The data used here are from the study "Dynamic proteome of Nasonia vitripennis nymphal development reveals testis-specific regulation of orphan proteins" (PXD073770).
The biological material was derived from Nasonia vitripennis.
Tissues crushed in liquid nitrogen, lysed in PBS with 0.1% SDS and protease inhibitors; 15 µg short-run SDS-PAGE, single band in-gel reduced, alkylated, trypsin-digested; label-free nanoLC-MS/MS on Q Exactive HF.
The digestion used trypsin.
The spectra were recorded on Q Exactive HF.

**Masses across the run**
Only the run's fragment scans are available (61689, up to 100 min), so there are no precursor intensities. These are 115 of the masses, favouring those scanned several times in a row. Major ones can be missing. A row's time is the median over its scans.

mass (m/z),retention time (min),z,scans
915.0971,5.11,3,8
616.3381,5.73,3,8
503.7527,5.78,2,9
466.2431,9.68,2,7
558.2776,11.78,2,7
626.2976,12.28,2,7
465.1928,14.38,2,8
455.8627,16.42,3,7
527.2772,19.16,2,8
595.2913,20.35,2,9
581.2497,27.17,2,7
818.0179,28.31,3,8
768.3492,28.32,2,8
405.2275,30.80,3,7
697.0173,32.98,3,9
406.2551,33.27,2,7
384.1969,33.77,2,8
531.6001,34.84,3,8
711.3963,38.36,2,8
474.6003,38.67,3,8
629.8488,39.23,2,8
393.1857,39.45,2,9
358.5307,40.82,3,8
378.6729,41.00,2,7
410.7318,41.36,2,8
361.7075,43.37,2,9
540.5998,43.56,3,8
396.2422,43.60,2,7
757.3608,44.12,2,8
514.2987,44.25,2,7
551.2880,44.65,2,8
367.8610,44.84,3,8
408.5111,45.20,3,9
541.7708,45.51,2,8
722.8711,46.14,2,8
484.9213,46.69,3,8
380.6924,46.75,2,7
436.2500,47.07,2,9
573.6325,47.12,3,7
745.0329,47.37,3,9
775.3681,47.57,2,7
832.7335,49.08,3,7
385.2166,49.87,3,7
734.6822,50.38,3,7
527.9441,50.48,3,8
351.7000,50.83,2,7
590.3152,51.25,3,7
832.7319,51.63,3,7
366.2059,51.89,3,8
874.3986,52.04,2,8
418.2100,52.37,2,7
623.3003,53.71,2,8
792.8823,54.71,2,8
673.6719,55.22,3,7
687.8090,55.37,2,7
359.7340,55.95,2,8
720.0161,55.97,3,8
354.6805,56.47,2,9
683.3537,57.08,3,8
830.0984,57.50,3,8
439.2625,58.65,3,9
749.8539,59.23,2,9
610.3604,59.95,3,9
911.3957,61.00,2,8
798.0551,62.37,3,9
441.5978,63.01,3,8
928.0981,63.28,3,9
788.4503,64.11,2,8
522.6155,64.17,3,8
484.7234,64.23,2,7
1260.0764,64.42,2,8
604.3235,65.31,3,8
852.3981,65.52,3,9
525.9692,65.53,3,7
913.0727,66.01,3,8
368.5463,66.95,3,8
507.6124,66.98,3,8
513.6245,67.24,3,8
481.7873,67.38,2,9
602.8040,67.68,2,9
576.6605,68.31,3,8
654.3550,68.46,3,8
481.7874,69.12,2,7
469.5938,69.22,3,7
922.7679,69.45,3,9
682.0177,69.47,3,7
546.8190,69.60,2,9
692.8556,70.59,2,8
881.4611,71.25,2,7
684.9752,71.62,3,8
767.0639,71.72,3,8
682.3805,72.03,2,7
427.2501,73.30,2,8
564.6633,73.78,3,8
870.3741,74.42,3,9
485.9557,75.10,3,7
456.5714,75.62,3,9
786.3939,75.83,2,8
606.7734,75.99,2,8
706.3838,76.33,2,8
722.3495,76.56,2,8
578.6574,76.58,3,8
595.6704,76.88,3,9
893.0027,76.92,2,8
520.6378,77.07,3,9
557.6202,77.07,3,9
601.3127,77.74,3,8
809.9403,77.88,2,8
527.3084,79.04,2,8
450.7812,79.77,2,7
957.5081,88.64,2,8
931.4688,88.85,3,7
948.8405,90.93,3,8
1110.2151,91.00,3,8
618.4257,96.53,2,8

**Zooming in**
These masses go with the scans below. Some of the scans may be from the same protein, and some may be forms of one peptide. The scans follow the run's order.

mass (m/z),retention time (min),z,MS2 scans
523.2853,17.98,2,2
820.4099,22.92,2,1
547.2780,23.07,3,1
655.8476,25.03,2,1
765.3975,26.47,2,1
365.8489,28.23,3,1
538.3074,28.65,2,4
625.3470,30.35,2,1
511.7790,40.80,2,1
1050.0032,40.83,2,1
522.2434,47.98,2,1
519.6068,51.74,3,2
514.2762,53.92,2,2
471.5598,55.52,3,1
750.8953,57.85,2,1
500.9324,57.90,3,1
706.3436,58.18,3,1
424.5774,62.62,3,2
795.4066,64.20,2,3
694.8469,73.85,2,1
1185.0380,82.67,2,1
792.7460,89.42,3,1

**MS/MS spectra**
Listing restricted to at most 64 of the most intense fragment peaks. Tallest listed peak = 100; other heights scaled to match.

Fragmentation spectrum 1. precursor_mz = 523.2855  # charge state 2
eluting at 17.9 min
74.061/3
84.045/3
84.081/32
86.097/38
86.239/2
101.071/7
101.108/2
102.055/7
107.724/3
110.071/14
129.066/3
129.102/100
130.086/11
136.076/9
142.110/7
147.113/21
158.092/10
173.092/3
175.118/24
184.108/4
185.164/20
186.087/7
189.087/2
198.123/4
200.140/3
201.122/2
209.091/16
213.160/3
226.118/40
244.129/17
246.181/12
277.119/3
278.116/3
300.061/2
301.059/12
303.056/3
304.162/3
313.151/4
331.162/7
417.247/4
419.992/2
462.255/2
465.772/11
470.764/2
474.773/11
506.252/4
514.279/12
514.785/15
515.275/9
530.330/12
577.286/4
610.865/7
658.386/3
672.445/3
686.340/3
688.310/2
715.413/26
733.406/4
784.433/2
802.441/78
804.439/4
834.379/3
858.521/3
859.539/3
Suggested sequence: DKSGQLIER
Estimated confidence: 0.99
From: 1,4-alpha-glucan branching enzyme (100118463, A0A7M7H6I2)
What each peak is: 175.118: y1, 304.162: y2, 417.247: y3, 530.330: y4, 658.386: y5, 715.413: y6, 802.441: y7, 465.772: y8^2+, 244.129: b2, 331.162: b3, 158.092: y1-17, 784.433: y7-18, 226.118: b2-18, 313.151: b3-18, 514.279: precursor-18^2+, 186.087: internal GQ, 84.045: immonium E-18, 84.081: immonium K-17, 86.097: immonium L/I, 101.071: immonium Q, 101.108: immonium K, 102.055: immonium E

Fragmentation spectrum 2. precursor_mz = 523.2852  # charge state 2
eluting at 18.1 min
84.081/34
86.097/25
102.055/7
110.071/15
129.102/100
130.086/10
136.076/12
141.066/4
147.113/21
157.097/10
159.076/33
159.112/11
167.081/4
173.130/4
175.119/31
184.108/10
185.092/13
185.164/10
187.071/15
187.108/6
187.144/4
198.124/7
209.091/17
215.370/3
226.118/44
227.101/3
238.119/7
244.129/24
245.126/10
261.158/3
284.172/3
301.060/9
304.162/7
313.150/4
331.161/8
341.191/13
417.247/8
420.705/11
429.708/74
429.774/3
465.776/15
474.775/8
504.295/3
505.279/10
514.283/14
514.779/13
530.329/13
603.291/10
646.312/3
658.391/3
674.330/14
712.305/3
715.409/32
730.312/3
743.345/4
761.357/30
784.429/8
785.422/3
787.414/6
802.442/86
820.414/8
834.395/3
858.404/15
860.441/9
Same precursor as scan 1 and at about the same time. The peaks in common include scan 1's y1, y2, y3, y4, y5, y6, y7 and y8^2+.
Suggested sequence: DKSGQLIER
Estimated confidence: 0.99
From: 1,4-alpha-glucan branching enzyme (100118463, A0A7M7H6I2)
What each peak is: 175.119: y1, 304.162: y2, 417.247: y3, 530.329: y4, 658.391: y5, 715.409: y6, 802.442: y7, 465.776: y8^2+, 244.129: b2, 331.161: b3, 784.429: y7-18, 785.422: y7-17, 226.118: b2-18, 227.101: b2-17, 313.150: b3-18, 514.283: precursor-18^2+, 84.081: immonium K-17, 86.097: immonium L/I, 102.055: immonium E
Likely co-fragmented peptide: DAPSAFDGHK [z=2] - 147.113: y1, 187.071: b2, 284.172: y2, 341.191: y3, 603.291: y5, 674.330: y6, 761.357: y7, 858.404: y8

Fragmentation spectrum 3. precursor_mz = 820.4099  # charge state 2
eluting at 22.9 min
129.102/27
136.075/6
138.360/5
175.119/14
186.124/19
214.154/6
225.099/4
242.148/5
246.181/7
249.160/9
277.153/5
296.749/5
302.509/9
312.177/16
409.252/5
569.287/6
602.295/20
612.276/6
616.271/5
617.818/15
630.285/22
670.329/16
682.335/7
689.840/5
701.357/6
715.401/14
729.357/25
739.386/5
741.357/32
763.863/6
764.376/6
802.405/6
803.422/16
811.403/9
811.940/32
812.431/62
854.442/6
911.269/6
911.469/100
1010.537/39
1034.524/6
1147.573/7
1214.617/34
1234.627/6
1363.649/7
Suggested sequence: IYESHVGIATQEHR
Estimated confidence: 0.99
From: 1,4-alpha-glucan branching enzyme (100118463, A0A7M7H6I2)
What each peak is: 175.119: y1, 312.177: y2, 569.287: y4, 670.329: y5, 741.357: y6, 854.442: y7, 911.469: y8, 1010.537: y9, 1234.627: y11, 617.818: y11^2+, 1363.649: y12, 682.335: y12^2+, 763.863: y13^2+, 277.153: b2, 630.285: b5, 729.357: b6, 612.276: b5-18, 249.160: a2, 602.295: a5, 701.357: a6, 811.403: precursor-18^2+, 225.099: internal SH, 242.148: internal GIA, 136.075: immonium Y

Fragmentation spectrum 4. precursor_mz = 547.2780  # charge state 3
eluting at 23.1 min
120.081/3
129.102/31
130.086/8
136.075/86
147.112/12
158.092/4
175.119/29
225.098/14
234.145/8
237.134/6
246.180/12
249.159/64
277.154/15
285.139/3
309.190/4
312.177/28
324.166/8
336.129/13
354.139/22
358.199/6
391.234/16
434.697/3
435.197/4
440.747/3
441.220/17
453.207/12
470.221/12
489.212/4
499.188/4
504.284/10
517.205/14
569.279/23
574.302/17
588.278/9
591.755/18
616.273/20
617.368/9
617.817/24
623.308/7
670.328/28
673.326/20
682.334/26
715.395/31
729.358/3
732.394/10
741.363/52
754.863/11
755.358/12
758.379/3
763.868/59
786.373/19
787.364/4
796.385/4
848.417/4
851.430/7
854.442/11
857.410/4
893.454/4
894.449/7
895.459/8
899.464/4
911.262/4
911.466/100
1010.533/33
Same neutral mass as scan 3, in a different charge state and at about the same time. Shared peaks include scan 3's y5, y6, y7, y8, y9, y11^2+, y12^2+ and y13^2+.
Suggested sequence: IYESHVGIATQEHR
Estimated confidence: 0.99
From: 1,4-alpha-glucan branching enzyme (100118463, A0A7M7H6I2)
What each peak is: 175.119: y1, 312.177: y2, 441.220: y3, 569.279: y4, 285.139: y4^2+, 670.328: y5, 741.363: y6, 854.442: y7, 911.466: y8, 1010.533: y9, 574.302: y10^2+, 617.817: y11^2+, 682.334: y12^2+, 763.868: y13^2+, 277.154: b2, 729.358: b6, 786.373: b7, 899.464: b8, 158.092: y1-17, 893.454: y8-18, 894.449: y8-17, 673.326: y12-18^2+, 754.863: y13-18^2+, 755.358: y13-17^2+, 249.159: a2, 758.379: a7, 225.098: internal SH, 237.134: internal HV, 324.166: internal SHV, 336.129: internal ESH-18, 354.139: internal ESH, 453.207: internal ESHV, 517.205: internal YESH, 136.075: immonium Y, 895.459: y8-17 isotope

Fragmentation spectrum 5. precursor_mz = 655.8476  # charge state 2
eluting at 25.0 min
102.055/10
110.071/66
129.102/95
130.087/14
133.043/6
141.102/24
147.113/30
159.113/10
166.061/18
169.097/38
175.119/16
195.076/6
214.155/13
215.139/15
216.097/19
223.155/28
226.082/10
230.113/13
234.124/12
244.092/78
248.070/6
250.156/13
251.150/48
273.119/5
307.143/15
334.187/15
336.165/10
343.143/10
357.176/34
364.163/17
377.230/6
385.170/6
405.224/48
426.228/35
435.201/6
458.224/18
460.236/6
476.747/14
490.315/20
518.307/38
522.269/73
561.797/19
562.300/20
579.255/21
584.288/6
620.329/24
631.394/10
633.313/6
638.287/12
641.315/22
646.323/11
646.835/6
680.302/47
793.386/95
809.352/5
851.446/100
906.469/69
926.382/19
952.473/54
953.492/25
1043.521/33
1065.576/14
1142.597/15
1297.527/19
Suggested sequence: APVHIITGSAGC[+57.0215]K
Estimated confidence: 0.99
From: Purple acid phosphatase (A0A7M7LMF6)
What each peak is: 147.113: y1, 307.143: y2, 364.163: y3, 435.201: y4, 579.255: y6, 680.302: y7, 793.386: y8, 906.469: y9, 1043.521: y10, 522.269: y10^2+, 1142.597: y11, 620.329: y12^2+, 169.097: b2, 405.224: b4, 518.307: b5, 631.394: b6, 129.102: y1-18, 130.087: y1-17, 250.156: b3-18, 141.102: a2, 377.230: a4, 490.315: a5, 646.835: precursor-18^2+, 215.139: internal IT, 216.097: internal GSA, 223.155: internal HI-28, 251.150: internal HI, 273.119: internal GSAG, 334.187: internal PVH, 110.071: immonium H, 133.043: immonium C(cam)

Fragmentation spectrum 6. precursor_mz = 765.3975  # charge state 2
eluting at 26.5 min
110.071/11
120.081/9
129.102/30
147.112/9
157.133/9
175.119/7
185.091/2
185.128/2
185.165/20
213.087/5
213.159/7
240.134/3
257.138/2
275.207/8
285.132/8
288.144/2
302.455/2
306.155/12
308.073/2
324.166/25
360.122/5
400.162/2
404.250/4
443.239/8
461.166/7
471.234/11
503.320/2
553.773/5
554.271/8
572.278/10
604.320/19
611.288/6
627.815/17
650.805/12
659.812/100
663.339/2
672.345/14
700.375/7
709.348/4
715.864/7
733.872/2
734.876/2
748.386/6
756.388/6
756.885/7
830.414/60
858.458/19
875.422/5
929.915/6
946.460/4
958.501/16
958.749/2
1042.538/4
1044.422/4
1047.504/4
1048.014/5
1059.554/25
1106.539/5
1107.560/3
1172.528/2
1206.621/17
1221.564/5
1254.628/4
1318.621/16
Suggested sequence: VSHFTKPEPFANR
Estimated confidence: 0.99
From: 1,4-alpha-glucan branching enzyme (100118463, A0A7M7H6I2)
What each peak is: 175.119: y1, 604.320: y5, 830.414: y7, 958.501: y8, 1059.554: y9, 1206.621: y10, 672.345: y11^2+, 715.864: y12^2+, 324.166: b3, 471.234: b4, 572.278: b5, 700.375: b6, 1042.538: y9-17, 663.339: y11-18^2+, 306.155: b3-18, 554.271: b5-18, 443.239: a4, 756.388: precursor-18^2+, 756.885: precursor-17^2+, 257.138: internal HF-28, 285.132: internal HF, 110.071: immonium H, 120.081: immonium F

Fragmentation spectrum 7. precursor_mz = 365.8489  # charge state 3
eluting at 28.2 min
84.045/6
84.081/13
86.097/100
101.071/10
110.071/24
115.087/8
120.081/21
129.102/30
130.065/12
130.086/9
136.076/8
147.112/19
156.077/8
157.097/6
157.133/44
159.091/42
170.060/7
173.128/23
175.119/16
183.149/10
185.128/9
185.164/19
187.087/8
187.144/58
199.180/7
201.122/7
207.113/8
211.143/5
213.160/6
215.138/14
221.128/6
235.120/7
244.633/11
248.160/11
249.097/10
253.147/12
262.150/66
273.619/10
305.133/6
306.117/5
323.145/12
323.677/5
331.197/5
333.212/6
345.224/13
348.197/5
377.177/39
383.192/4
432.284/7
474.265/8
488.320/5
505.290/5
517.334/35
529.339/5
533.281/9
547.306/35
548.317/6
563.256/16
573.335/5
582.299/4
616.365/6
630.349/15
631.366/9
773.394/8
Suggested sequence: GQHPLWDSR
Estimated confidence: 0.99
From: 1,4-alpha-glucan branching enzyme (100118463, A0A7M7H6I2)
What each peak is: 175.119: y1, 262.150: y2, 377.177: y3, 563.256: y4, 773.394: y6, 323.145: b3, 533.281: b5, 273.619: y4-17^2+, 305.133: b3-18, 306.117: b3-17, 505.290: a5, 84.045: immonium Q-17, 86.097: immonium L/I, 101.071: immonium Q, 110.071: immonium H, 159.091: immonium W

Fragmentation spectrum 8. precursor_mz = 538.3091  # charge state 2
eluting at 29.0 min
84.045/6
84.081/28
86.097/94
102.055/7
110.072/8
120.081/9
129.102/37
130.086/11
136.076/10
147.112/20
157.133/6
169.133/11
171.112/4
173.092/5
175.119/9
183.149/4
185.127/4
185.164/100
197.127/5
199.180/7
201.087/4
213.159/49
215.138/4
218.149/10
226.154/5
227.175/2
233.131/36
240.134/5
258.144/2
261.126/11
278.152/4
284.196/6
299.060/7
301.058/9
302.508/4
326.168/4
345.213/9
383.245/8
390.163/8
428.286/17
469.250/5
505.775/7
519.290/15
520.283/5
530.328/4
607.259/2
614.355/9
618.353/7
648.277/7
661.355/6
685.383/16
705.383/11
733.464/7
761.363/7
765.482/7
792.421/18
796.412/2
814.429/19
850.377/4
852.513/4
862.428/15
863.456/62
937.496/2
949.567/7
Suggested sequence: LVASSVTAATR
Estimated confidence: 0.99
From: 3'(2'),5'-bisphosphate nucleotidase 1 (100121277, A0A7M7QXY6)
What each peak is: 175.119: y1, 519.290: y5, 618.353: y6, 705.383: y7, 792.421: y8, 863.456: y9, 213.159: b2, 284.196: b3, 185.164: a2, 171.112: internal VA, 173.092: internal TA, 240.134: internal VAS-18, 258.144: internal VAS, 86.097: immonium L/I

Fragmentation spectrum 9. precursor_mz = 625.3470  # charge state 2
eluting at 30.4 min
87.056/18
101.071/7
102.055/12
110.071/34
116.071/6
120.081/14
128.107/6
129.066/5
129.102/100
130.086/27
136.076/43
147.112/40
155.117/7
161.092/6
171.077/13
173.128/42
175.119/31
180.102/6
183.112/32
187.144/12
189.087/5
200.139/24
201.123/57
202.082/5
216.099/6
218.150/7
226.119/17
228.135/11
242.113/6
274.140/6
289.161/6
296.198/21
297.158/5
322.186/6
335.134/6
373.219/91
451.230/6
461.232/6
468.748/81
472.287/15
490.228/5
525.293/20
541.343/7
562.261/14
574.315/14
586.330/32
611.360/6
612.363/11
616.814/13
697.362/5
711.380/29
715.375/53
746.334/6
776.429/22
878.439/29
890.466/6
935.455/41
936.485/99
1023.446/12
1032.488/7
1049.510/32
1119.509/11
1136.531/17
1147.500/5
Suggested sequence: VTLPQHLENAK
Estimated confidence: 0.99
From: 3'(2'),5'-bisphosphate nucleotidase 1 (100121277, A0A7M7QXY6)
What each peak is: 147.112: y1, 218.150: y2, 461.232: y4, 574.315: y5, 711.380: y6, 936.485: y8, 468.748: y8^2+, 525.293: y9^2+, 201.123: b2, 129.102: y1-18, 130.086: y1-17, 200.139: y2-18, 183.112: b2-18, 296.198: b3-18, 173.128: a2, 87.056: immonium N, 101.071: immonium Q, 102.055: immonium E, 110.071: immonium H
Likely co-fragmented peptide: LSNGYENVPTR [z=2] - 175.119: y1, 373.219: y3, 472.287: y4, 586.330: y5, 715.375: y6, 878.439: y7, 935.455: y8, 1136.531: y10

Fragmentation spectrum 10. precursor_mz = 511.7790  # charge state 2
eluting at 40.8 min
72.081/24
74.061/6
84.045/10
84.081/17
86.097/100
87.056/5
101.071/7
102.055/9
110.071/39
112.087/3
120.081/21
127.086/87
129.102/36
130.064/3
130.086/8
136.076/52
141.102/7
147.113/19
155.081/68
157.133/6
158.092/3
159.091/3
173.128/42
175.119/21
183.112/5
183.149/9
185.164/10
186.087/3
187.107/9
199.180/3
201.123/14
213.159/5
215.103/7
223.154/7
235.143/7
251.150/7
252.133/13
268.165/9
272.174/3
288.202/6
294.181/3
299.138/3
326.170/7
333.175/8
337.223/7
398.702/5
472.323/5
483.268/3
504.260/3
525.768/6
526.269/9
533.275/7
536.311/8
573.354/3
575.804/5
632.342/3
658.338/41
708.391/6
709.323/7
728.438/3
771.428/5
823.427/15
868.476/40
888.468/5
Suggested sequence: GPPLPIDGEK
Estimated confidence: 0.99
From: Ras suppressor protein 1 (100121535, A0A7M7G6H9)
What each peak is: 147.113: y1, 333.175: y3, 658.338: y6, 771.428: y7, 868.476: y8, 483.268: y9^2+, 155.081: b2, 252.133: b3, 129.102: y1-18, 130.086: y1-17, 127.086: a2, 326.170: internal PID, 536.311: internal PLPID, 84.045: immonium E-18, 84.081: immonium K-17, 86.097: immonium L/I, 102.055: immonium E

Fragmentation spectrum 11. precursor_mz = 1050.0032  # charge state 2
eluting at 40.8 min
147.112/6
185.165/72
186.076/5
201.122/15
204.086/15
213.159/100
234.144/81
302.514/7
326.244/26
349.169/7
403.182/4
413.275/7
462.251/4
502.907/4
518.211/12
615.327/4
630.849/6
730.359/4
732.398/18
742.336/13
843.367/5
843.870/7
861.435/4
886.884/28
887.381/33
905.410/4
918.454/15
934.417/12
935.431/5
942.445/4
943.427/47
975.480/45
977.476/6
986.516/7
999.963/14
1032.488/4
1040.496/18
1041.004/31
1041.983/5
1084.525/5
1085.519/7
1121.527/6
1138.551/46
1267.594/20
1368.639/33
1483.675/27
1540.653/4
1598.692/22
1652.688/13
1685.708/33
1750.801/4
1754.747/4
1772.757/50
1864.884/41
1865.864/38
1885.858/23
Suggested sequence: VILSSDDTEYGGENRIDSK via the M+1 peak
Estimated confidence: 0.99
From: 1,4-alpha-glucan branching enzyme (100118463, A0A7M7H6I2)
What each peak is: 147.112: y1, 234.144: y2, 349.169: y3, 462.251: y4, 732.398: y6, 861.435: y7, 918.454: y8, 975.480: y9, 1138.551: y10, 1267.594: y11, 1368.639: y12, 1483.675: y13, 742.336: y13^2+, 1598.692: y14, 1685.708: y15, 843.367: y15^2+, 1772.757: y16, 886.884: y16^2+, 1885.858: y17, 943.427: y17^2+, 999.963: y18^2+, 213.159: b2, 326.244: b3, 413.275: b4, 615.327: b6, 730.359: b7, 1864.884: b17, 1121.527: y10-17, 1754.747: y16-18, 934.417: y17-18^2+, 942.445: b9-18, 185.165: a2, 1040.496: precursor-18^2+, 1041.004: precursor-17^2+, 201.122: internal LS, 403.182: internal LSSD, 843.870: y15^2+ isotope, 887.381: y16^2+ isotope

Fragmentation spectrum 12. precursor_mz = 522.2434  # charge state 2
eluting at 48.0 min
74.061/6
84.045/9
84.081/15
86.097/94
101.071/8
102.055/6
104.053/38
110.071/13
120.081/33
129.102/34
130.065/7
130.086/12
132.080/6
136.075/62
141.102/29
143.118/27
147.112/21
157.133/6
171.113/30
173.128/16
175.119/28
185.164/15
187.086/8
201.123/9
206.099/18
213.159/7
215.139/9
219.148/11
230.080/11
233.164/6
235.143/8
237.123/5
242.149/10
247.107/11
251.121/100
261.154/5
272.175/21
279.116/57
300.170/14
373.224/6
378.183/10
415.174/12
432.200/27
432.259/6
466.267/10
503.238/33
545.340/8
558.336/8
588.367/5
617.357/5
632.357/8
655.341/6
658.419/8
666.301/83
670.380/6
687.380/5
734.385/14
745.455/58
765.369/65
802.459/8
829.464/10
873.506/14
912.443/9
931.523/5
Suggested sequence: MFVYAPC[+57.0215]R
Estimated confidence: 0.99
From: 1,4-alpha-glucan branching enzyme (100118463, A0A7M7H6I2)
What each peak is: 175.119: y1, 432.200: y3, 503.238: y4, 666.301: y5, 765.369: y6, 912.443: y7, 279.116: b2, 378.183: b3, 415.174: y3-17, 251.121: a2, 104.053: immonium M, 120.081: immonium F, 136.075: immonium Y
Likely co-fragmented peptide: VAAGLAELATK [z=2] - 147.112: y1, 171.113: b2, 242.149: b3, 632.357: y6, 802.459: y8, 873.506: y9

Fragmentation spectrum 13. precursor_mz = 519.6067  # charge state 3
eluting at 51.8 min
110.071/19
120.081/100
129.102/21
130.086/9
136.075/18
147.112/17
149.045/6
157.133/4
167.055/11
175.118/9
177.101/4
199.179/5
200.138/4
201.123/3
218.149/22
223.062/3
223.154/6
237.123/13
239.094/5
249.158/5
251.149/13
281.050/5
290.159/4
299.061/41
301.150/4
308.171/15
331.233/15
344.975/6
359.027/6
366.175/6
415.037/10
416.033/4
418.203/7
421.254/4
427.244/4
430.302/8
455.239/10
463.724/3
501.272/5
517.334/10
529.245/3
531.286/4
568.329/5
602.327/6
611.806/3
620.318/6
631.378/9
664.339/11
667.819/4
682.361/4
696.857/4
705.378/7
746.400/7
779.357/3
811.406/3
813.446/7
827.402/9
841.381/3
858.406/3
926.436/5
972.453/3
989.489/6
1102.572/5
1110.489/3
Suggested sequence: FGIHINEDNSVIAK
Estimated confidence: 0.99
From: 1,4-alpha-glucan branching enzyme (100118463, A0A7M7H6I2)
What each peak is: 147.112: y1, 218.149: y2, 331.233: y3, 430.302: y4, 517.334: y5, 631.378: y6, 746.400: y7, 989.489: y9, 1102.572: y10, 620.318: y11^2+, 705.378: y13^2+, 455.239: b4, 568.329: b5, 682.361: b6, 811.406: b7, 926.436: b8, 463.724: b8^2+, 129.102: y1-18, 130.086: y1-17, 200.138: y2-18, 201.123: y2-17, 972.453: y9-17, 611.806: y11-17^2+, 1110.489: b10-17, 696.857: b13-18^2+, 177.101: a2, 427.244: a4, 223.154: internal IH-28, 251.149: internal IH, 301.150: internal NSV, 308.171: internal GIH, 421.254: internal GIHI, 110.071: immonium H, 120.081: immonium F
Likely co-fragmented peptide: LC[+57.0215]THLDTIALAGDR [z=3] - 175.118: y1, 418.203: y4, 531.286: y5, 602.327: y6, 841.381: b7

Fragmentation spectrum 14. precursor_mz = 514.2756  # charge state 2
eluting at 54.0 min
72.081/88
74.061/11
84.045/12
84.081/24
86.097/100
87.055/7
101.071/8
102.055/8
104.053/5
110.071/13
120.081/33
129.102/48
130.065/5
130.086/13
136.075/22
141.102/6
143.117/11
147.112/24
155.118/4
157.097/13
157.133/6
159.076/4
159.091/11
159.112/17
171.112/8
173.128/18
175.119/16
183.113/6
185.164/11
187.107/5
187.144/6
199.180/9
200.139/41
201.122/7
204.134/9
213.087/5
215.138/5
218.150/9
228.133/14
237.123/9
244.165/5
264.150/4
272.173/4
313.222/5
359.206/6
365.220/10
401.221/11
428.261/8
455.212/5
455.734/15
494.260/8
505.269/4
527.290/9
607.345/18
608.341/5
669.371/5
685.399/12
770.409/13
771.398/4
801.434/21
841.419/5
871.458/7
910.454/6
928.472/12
Suggested sequence: VGTYLEFAK
Estimated confidence: 0.99
From: 1,4-alpha-glucan branching enzyme (100118463, A0A7M7H6I2)
What each peak is: 147.112: y1, 218.150: y2, 365.220: y3, 494.260: y4, 607.345: y5, 770.409: y6, 871.458: y7, 928.472: y8, 157.097: b2, 130.086: y1-17, 200.139: y2-18, 201.122: y2-17, 910.454: y8-18, 455.734: y8-18^2+, 129.102: a2, 505.269: precursor-18^2+, 159.076: internal GT, 72.081: immonium V, 74.061: immonium T, 84.045: immonium E-18, 84.081: immonium K-17, 86.097: immonium L/I, 102.055: immonium E, 120.081: immonium F, 136.075: immonium Y

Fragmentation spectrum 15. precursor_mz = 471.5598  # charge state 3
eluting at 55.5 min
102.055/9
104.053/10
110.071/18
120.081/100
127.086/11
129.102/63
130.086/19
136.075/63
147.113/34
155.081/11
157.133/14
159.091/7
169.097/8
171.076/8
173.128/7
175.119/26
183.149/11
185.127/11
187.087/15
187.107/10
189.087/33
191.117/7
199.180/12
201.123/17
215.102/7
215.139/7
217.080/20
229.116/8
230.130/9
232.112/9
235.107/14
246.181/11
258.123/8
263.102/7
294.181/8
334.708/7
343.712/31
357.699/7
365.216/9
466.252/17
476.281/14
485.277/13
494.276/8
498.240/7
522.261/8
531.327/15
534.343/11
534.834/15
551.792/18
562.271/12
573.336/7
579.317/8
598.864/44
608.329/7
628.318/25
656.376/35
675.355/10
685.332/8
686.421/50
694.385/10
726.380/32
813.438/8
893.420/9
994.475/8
Suggested sequence: FDGVTSMLYHSR
Estimated confidence: 0.99
From: 1,4-alpha-glucan branching enzyme (100118463, A0A7M7H6I2)
What each peak is: 175.119: y1, 562.271: y4, 675.355: y5, 893.420: y7, 994.475: y8, 263.102: b2, 235.107: a2, 104.053: immonium M, 110.071: immonium H, 120.081: immonium F, 136.075: immonium Y

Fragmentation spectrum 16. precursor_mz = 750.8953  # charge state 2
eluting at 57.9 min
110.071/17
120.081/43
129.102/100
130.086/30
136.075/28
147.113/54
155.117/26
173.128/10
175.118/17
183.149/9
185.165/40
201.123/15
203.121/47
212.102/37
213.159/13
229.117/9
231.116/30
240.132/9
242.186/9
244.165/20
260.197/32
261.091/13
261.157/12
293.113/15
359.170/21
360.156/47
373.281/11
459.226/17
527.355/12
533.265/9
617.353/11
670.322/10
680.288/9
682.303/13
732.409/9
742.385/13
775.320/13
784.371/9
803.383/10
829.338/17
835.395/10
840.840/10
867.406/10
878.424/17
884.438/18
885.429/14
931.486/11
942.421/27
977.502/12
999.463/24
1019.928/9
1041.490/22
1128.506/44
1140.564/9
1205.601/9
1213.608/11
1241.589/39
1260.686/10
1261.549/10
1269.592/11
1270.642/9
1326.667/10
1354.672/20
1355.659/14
Suggested sequence: RQWNLADDELLK
Estimated confidence: 0.90
From: 1,4-alpha-glucan branching enzyme (100118463, A0A7M7H6I2)
What each peak is: 147.113: y1, 260.197: y2, 373.281: y3, 617.353: y5, 884.438: b7, 999.463: b8, 1128.506: b9, 1241.589: b10, 1354.672: b11, 129.102: y1-18, 130.086: y1-17, 242.186: y2-18, 1326.667: y11-18, 867.406: b7-17, 742.385: precursor-17^2+
Likely co-fragmented peptide: VMEVVIM[+15.9949]YDQEK [z=2] - 231.116: b2, 360.156: b3, 459.226: b4, 682.303: y5, 829.338: y6, 942.421: y7, 1041.490: y8, 1140.564: y9

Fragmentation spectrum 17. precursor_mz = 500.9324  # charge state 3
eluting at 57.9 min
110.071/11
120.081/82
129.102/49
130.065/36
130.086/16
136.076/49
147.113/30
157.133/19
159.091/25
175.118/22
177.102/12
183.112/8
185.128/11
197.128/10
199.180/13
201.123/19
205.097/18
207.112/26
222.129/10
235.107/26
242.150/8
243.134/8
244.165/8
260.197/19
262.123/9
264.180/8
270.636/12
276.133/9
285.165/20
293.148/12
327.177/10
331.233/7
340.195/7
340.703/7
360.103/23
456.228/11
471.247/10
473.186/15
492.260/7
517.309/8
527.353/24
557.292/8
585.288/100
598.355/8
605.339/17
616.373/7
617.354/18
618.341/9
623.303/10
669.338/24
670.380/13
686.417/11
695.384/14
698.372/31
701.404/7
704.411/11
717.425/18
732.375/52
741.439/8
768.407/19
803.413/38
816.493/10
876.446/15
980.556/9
Same neutral mass as scan 16, at another charge and at about the same time. The peaks in common include that scan's y1, y2 and y5.
Suggested sequence: RQWNLADDELLK
Estimated confidence: 0.99
From: 1,4-alpha-glucan branching enzyme (100118463, A0A7M7H6I2)
What each peak is: 147.113: y1, 260.197: y2, 617.354: y5, 732.375: y6, 803.413: y7, 285.165: b2, 471.247: b3, 585.288: b4, 293.148: b4^2+, 698.372: b5, 129.102: y1-18, 130.086: y1-17, 557.292: a4, 670.380: a5, 360.103: internal DDE, 473.186: internal DDEL, 159.091: immonium W
Likely co-fragmented peptide: FGAIEYVTVVKDR [z=3] - 175.118: y1, 205.097: b2, 276.133: b3, 517.309: y4, 616.373: y5, 717.425: y6, 816.493: y7

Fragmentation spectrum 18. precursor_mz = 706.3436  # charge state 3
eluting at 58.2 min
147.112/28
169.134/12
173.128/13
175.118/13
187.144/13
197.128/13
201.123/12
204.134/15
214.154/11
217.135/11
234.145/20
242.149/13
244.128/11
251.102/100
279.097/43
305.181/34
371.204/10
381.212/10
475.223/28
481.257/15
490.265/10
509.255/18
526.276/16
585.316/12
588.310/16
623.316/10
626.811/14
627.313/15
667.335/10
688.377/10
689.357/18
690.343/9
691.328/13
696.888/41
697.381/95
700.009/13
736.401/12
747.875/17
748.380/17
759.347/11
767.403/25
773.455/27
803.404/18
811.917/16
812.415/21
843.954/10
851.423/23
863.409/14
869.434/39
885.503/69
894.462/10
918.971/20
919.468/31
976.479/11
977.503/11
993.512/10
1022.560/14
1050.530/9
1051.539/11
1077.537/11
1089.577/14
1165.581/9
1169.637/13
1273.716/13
Suggested sequence: DYVDKIESGEKDLNQFSK via the M+2 peak
Estimated confidence: 0.99
From: 1,4-alpha-glucan branching enzyme (100118463, A0A7M7H6I2)
What each peak is: 147.112: y1, 234.145: y2, 381.212: y3, 623.316: y5, 736.401: y6, 851.423: y7, 490.265: y8^2+, 1165.581: y10, 626.811: y11^2+, 691.328: y12^2+, 747.875: y13^2+, 811.917: y14^2+, 869.434: y15^2+, 918.971: y16^2+, 667.335: y17^3+, 279.097: b2, 863.409: b7, 481.257: y8-18^2+, 803.404: y14-17^2+, 251.102: a2, 700.009: precursor-17^3+, 627.313: y11^2+ isotope, 748.380: y13^2+ isotope, 812.415: y14^2+ isotope, 919.468: y16^2+ isotope

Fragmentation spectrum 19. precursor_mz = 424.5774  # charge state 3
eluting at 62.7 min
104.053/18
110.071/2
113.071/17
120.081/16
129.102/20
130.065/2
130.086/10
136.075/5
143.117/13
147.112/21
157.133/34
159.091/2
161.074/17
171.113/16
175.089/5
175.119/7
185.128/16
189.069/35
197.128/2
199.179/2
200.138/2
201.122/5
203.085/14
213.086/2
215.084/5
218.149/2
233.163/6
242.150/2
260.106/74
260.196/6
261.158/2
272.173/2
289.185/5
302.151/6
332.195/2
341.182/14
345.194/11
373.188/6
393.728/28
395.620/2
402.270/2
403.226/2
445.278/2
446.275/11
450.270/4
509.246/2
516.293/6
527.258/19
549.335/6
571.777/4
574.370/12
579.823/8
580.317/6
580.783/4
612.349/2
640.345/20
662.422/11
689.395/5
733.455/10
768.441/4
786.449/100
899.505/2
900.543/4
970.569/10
Suggested sequence: LGMAIPDKWIK
Estimated confidence: 0.99
From: 1,4-alpha-glucan branching enzyme (100118463, A0A7M7H6I2)
What each peak is: 147.112: y1, 260.196: y2, 446.275: y3, 574.370: y4, 689.395: y5, 786.449: y6, 393.728: y6^2+, 450.270: y7^2+, 970.569: y8, 579.823: y10^2+, 171.113: b2, 302.151: b3, 373.188: b4, 129.102: y1-18, 130.086: y1-17, 768.441: y6-18, 143.117: a2, 345.194: a4, 260.106: internal GMA, 341.182: internal PDK, 527.258: internal PDKW, 640.345: internal PDKWI, 104.053: immonium M, 159.091: immonium W
Likely co-fragmented peptide: IALFIAAK [z=2] - 185.128: b2, 218.149: y2, 289.185: y3, 402.270: y4, 445.278: b4, 549.335: y5, 662.422: y6, 733.455: y7

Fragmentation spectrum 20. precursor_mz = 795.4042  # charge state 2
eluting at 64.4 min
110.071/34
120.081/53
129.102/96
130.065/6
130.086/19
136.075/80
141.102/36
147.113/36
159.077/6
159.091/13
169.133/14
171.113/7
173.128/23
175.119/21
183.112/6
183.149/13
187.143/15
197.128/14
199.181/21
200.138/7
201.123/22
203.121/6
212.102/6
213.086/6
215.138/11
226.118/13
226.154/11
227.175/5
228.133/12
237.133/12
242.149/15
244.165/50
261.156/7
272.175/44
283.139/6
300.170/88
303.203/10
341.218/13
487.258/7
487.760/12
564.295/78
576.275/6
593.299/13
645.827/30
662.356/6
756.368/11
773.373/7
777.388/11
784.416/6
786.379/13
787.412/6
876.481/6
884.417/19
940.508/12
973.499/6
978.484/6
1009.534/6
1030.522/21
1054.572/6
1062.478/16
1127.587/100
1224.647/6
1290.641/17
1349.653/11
Suggested sequence: IWYPGPQNVYQPK
Estimated confidence: 0.90
From: 1,4-alpha-glucan branching enzyme (100118463, A0A7M7H6I2)
What each peak is: 147.113: y1, 244.165: y2, 973.499: y8, 487.258: y8^2+, 1030.522: y9, 1127.587: y10, 564.295: y10^2+, 1290.641: y11, 645.827: y11^2+, 300.170: b2, 129.102: y1-18, 130.086: y1-17, 226.154: y2-18, 272.175: a2, 226.118: internal PQ, 283.139: internal GPQ, 593.299: internal PGPQNV, 136.075: immonium Y, 159.091: immonium W

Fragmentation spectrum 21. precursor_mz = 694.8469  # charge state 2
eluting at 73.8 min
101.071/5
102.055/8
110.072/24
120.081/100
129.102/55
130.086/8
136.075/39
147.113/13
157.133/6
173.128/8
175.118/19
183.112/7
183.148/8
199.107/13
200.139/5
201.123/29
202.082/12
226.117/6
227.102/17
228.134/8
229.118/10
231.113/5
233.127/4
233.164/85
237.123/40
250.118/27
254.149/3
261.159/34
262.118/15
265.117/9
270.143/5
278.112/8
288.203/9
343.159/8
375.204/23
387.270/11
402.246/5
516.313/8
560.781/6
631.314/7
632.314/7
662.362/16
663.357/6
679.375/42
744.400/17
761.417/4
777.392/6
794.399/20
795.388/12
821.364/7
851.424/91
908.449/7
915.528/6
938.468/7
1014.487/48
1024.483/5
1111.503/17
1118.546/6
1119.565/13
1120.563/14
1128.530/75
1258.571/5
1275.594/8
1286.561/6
Suggested sequence: LFNYGDYEVLR
Estimated confidence: 0.99
From: 1,4-alpha-glucan branching enzyme (100118463, A0A7M7H6I2)
What each peak is: 175.118: y1, 288.203: y2, 387.270: y3, 516.313: y4, 679.375: y5, 794.399: y6, 851.424: y7, 1014.487: y8, 1128.530: y9, 1275.594: y10, 261.159: b2, 375.204: b3, 1111.503: y9-17, 1258.571: y10-17, 233.164: a2, 201.123: internal EV-28, 229.118: internal EV, 250.118: internal NY-28, 262.118: internal FN, 278.112: internal NY, 102.055: immonium E, 120.081: immonium F, 136.075: immonium Y

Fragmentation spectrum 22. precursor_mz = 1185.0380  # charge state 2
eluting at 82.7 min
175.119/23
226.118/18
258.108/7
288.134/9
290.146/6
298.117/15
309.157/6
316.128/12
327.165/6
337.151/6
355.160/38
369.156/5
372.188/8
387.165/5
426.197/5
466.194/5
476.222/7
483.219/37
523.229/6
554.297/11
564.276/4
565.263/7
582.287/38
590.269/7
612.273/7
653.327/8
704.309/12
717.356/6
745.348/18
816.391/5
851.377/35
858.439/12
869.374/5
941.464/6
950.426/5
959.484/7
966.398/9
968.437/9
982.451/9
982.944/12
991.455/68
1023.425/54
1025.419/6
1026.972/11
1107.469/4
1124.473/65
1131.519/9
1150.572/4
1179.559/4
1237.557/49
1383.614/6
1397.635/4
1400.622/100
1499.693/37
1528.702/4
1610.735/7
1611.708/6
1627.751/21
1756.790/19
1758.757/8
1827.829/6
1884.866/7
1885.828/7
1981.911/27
Suggested sequence: EWAPGAEQVYLTGDFNNWDR via the M+1 peak
Estimated confidence: 0.99
From: 1,4-alpha-glucan branching enzyme (100118463, A0A7M7H6I2)
What each peak is: 175.119: y1, 290.146: y2, 476.222: y3, 590.269: y4, 704.309: y5, 851.377: y6, 966.398: y7, 1023.425: y8, 1124.473: y9, 1237.557: y10, 1400.622: y11, 1499.693: y12, 1627.751: y13, 1756.790: y14, 1827.829: y15, 1884.866: y16, 1981.911: y17, 991.455: y17^2+, 1026.972: y18^2+, 316.128: b2, 387.165: b3, 612.273: b6, 869.374: b8, 968.437: b9, 1131.519: b10, 1610.735: y13-17, 982.451: y17-18^2+, 982.944: y17-17^2+, 298.117: b2-18, 369.156: b3-18, 523.229: b5-18, 950.426: b9-18, 288.134: a2, 226.118: internal APG, 258.108: internal EQ, 355.160: internal PGAE, 483.219: internal PGAEQ, 582.287: internal PGAEQV

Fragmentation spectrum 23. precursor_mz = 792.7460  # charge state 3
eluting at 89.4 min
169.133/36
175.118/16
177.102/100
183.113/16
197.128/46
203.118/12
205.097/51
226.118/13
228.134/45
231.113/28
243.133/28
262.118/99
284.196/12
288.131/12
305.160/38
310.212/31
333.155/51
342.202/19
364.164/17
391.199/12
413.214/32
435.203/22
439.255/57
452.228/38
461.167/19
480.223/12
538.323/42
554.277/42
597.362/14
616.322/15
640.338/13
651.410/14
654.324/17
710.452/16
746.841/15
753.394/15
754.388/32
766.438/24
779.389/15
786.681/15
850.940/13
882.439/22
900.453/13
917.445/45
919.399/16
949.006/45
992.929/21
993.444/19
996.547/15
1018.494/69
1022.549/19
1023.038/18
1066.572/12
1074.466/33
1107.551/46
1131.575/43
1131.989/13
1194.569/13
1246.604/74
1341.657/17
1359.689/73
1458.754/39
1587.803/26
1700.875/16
Suggested sequence: GFGAFPVLEVLDLTYNNLHEK
Estimated confidence: 0.99
From: Ras suppressor protein 1 (100121535, A0A7M7G6H9)
What each peak is: 413.214: y3, 640.338: y5, 754.388: y6, 917.445: y7, 1018.494: y8, 1131.575: y9, 1246.604: y10, 1359.689: y11, 1458.754: y12, 1587.803: y13, 1700.875: y14, 850.940: y14^2+, 949.006: y16^2+, 1022.549: y17^2+, 205.097: b2, 262.118: b3, 333.155: b4, 480.223: b5, 900.453: b9-18, 177.102: a2, 305.160: a4, 452.228: a5, 169.133: internal PV-28, 197.128: internal PV, 228.134: internal NL, 243.133: internal LE, 310.212: internal PVL, 342.202: internal VLE, 439.255: internal PVLE, 538.323: internal PVLEV, 651.410: internal PVLEVL

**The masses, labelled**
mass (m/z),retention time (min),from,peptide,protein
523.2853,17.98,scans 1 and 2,DKSGQLIER,"1,4-alpha-glucan branching enzyme (A0A7M7H6I2)"
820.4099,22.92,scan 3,IYESHVGIATQEHR,"1,4-alpha-glucan branching enzyme (A0A7M7H6I2)"
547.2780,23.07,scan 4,IYESHVGIATQEHR,"1,4-alpha-glucan branching enzyme (A0A7M7H6I2)"
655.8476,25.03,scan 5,APVHIITGSAGC[+57.0215]K,Purple acid phosphatase (A0A7M7LMF6)
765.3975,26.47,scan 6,VSHFTKPEPFANR,"1,4-alpha-glucan branching enzyme (A0A7M7H6I2)"
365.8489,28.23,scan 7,GQHPLWDSR,"1,4-alpha-glucan branching enzyme (A0A7M7H6I2)"
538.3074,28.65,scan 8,LVASSVTAATR,"3'(2'),5'-bisphosphate nucleotidase 1 (A0A7M7QXY6)"
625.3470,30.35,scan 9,VTLPQHLENAK,"3'(2'),5'-bisphosphate nucleotidase 1 (A0A7M7QXY6)"
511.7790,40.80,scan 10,GPPLPIDGEK,Ras suppressor protein 1 (A0A7M7G6H9)
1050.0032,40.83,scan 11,VILSSDDTEYGGENRIDSK via the M+1 peak,"1,4-alpha-glucan branching enzyme (A0A7M7H6I2)"
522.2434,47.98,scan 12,MFVYAPC[+57.0215]R,"1,4-alpha-glucan branching enzyme (A0A7M7H6I2)"
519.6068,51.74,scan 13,FGIHINEDNSVIAK,"1,4-alpha-glucan branching enzyme (A0A7M7H6I2)"
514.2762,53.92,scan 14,VGTYLEFAK,"1,4-alpha-glucan branching enzyme (A0A7M7H6I2)"
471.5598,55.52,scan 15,FDGVTSMLYHSR,"1,4-alpha-glucan branching enzyme (A0A7M7H6I2)"
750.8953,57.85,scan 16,RQWNLADDELLK,"1,4-alpha-glucan branching enzyme (A0A7M7H6I2)"
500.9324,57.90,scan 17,RQWNLADDELLK,"1,4-alpha-glucan branching enzyme (A0A7M7H6I2)"
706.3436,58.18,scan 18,DYVDKIESGEKDLNQFSK via the M+2 peak,"1,4-alpha-glucan branching enzyme (A0A7M7H6I2)"
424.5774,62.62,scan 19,LGMAIPDKWIK,"1,4-alpha-glucan branching enzyme (A0A7M7H6I2)"
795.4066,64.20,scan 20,IWYPGPQNVYQPK,"1,4-alpha-glucan branching enzyme (A0A7M7H6I2)"
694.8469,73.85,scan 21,LFNYGDYEVLR,"1,4-alpha-glucan branching enzyme (A0A7M7H6I2)"
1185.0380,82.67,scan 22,EWAPGAEQVYLTGDFNNWDR via the M+1 peak,"1,4-alpha-glucan branching enzyme (A0A7M7H6I2)"
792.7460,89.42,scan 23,GFGAFPVLEVLDLTYNNLHEK,Ras suppressor protein 1 (A0A7M7G6H9)

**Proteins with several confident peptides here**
- Scans 1, 2, 3, 4, 6, 7, 11, 12, 13, 14, 15, 16, 17, 18, 19, 20, 21 and 22: 15 peptides of 1,4-alpha-glucan branching enzyme (100118463, A0A7M7H6I2). These scans cover residues 44-61, 66-99, 138-146, 170-182, 194-216, 312-331, 351-362, 430-440, 560-571, 643-674 and 678-685 of its 694 residues.
- Scans 8 and 9: 2 peptides of 3'(2'),5'-bisphosphate nucleotidase 1 (100121277, A0A7M7QXY6). These scans cover residues 11-21 and 97-107 of its 306 residues.
- Scans 10 and 23: 2 peptides of Ras suppressor protein 1 (100121535, A0A7M7G6H9). These scans cover residues 119-139 and 269-278 of its 287 residues.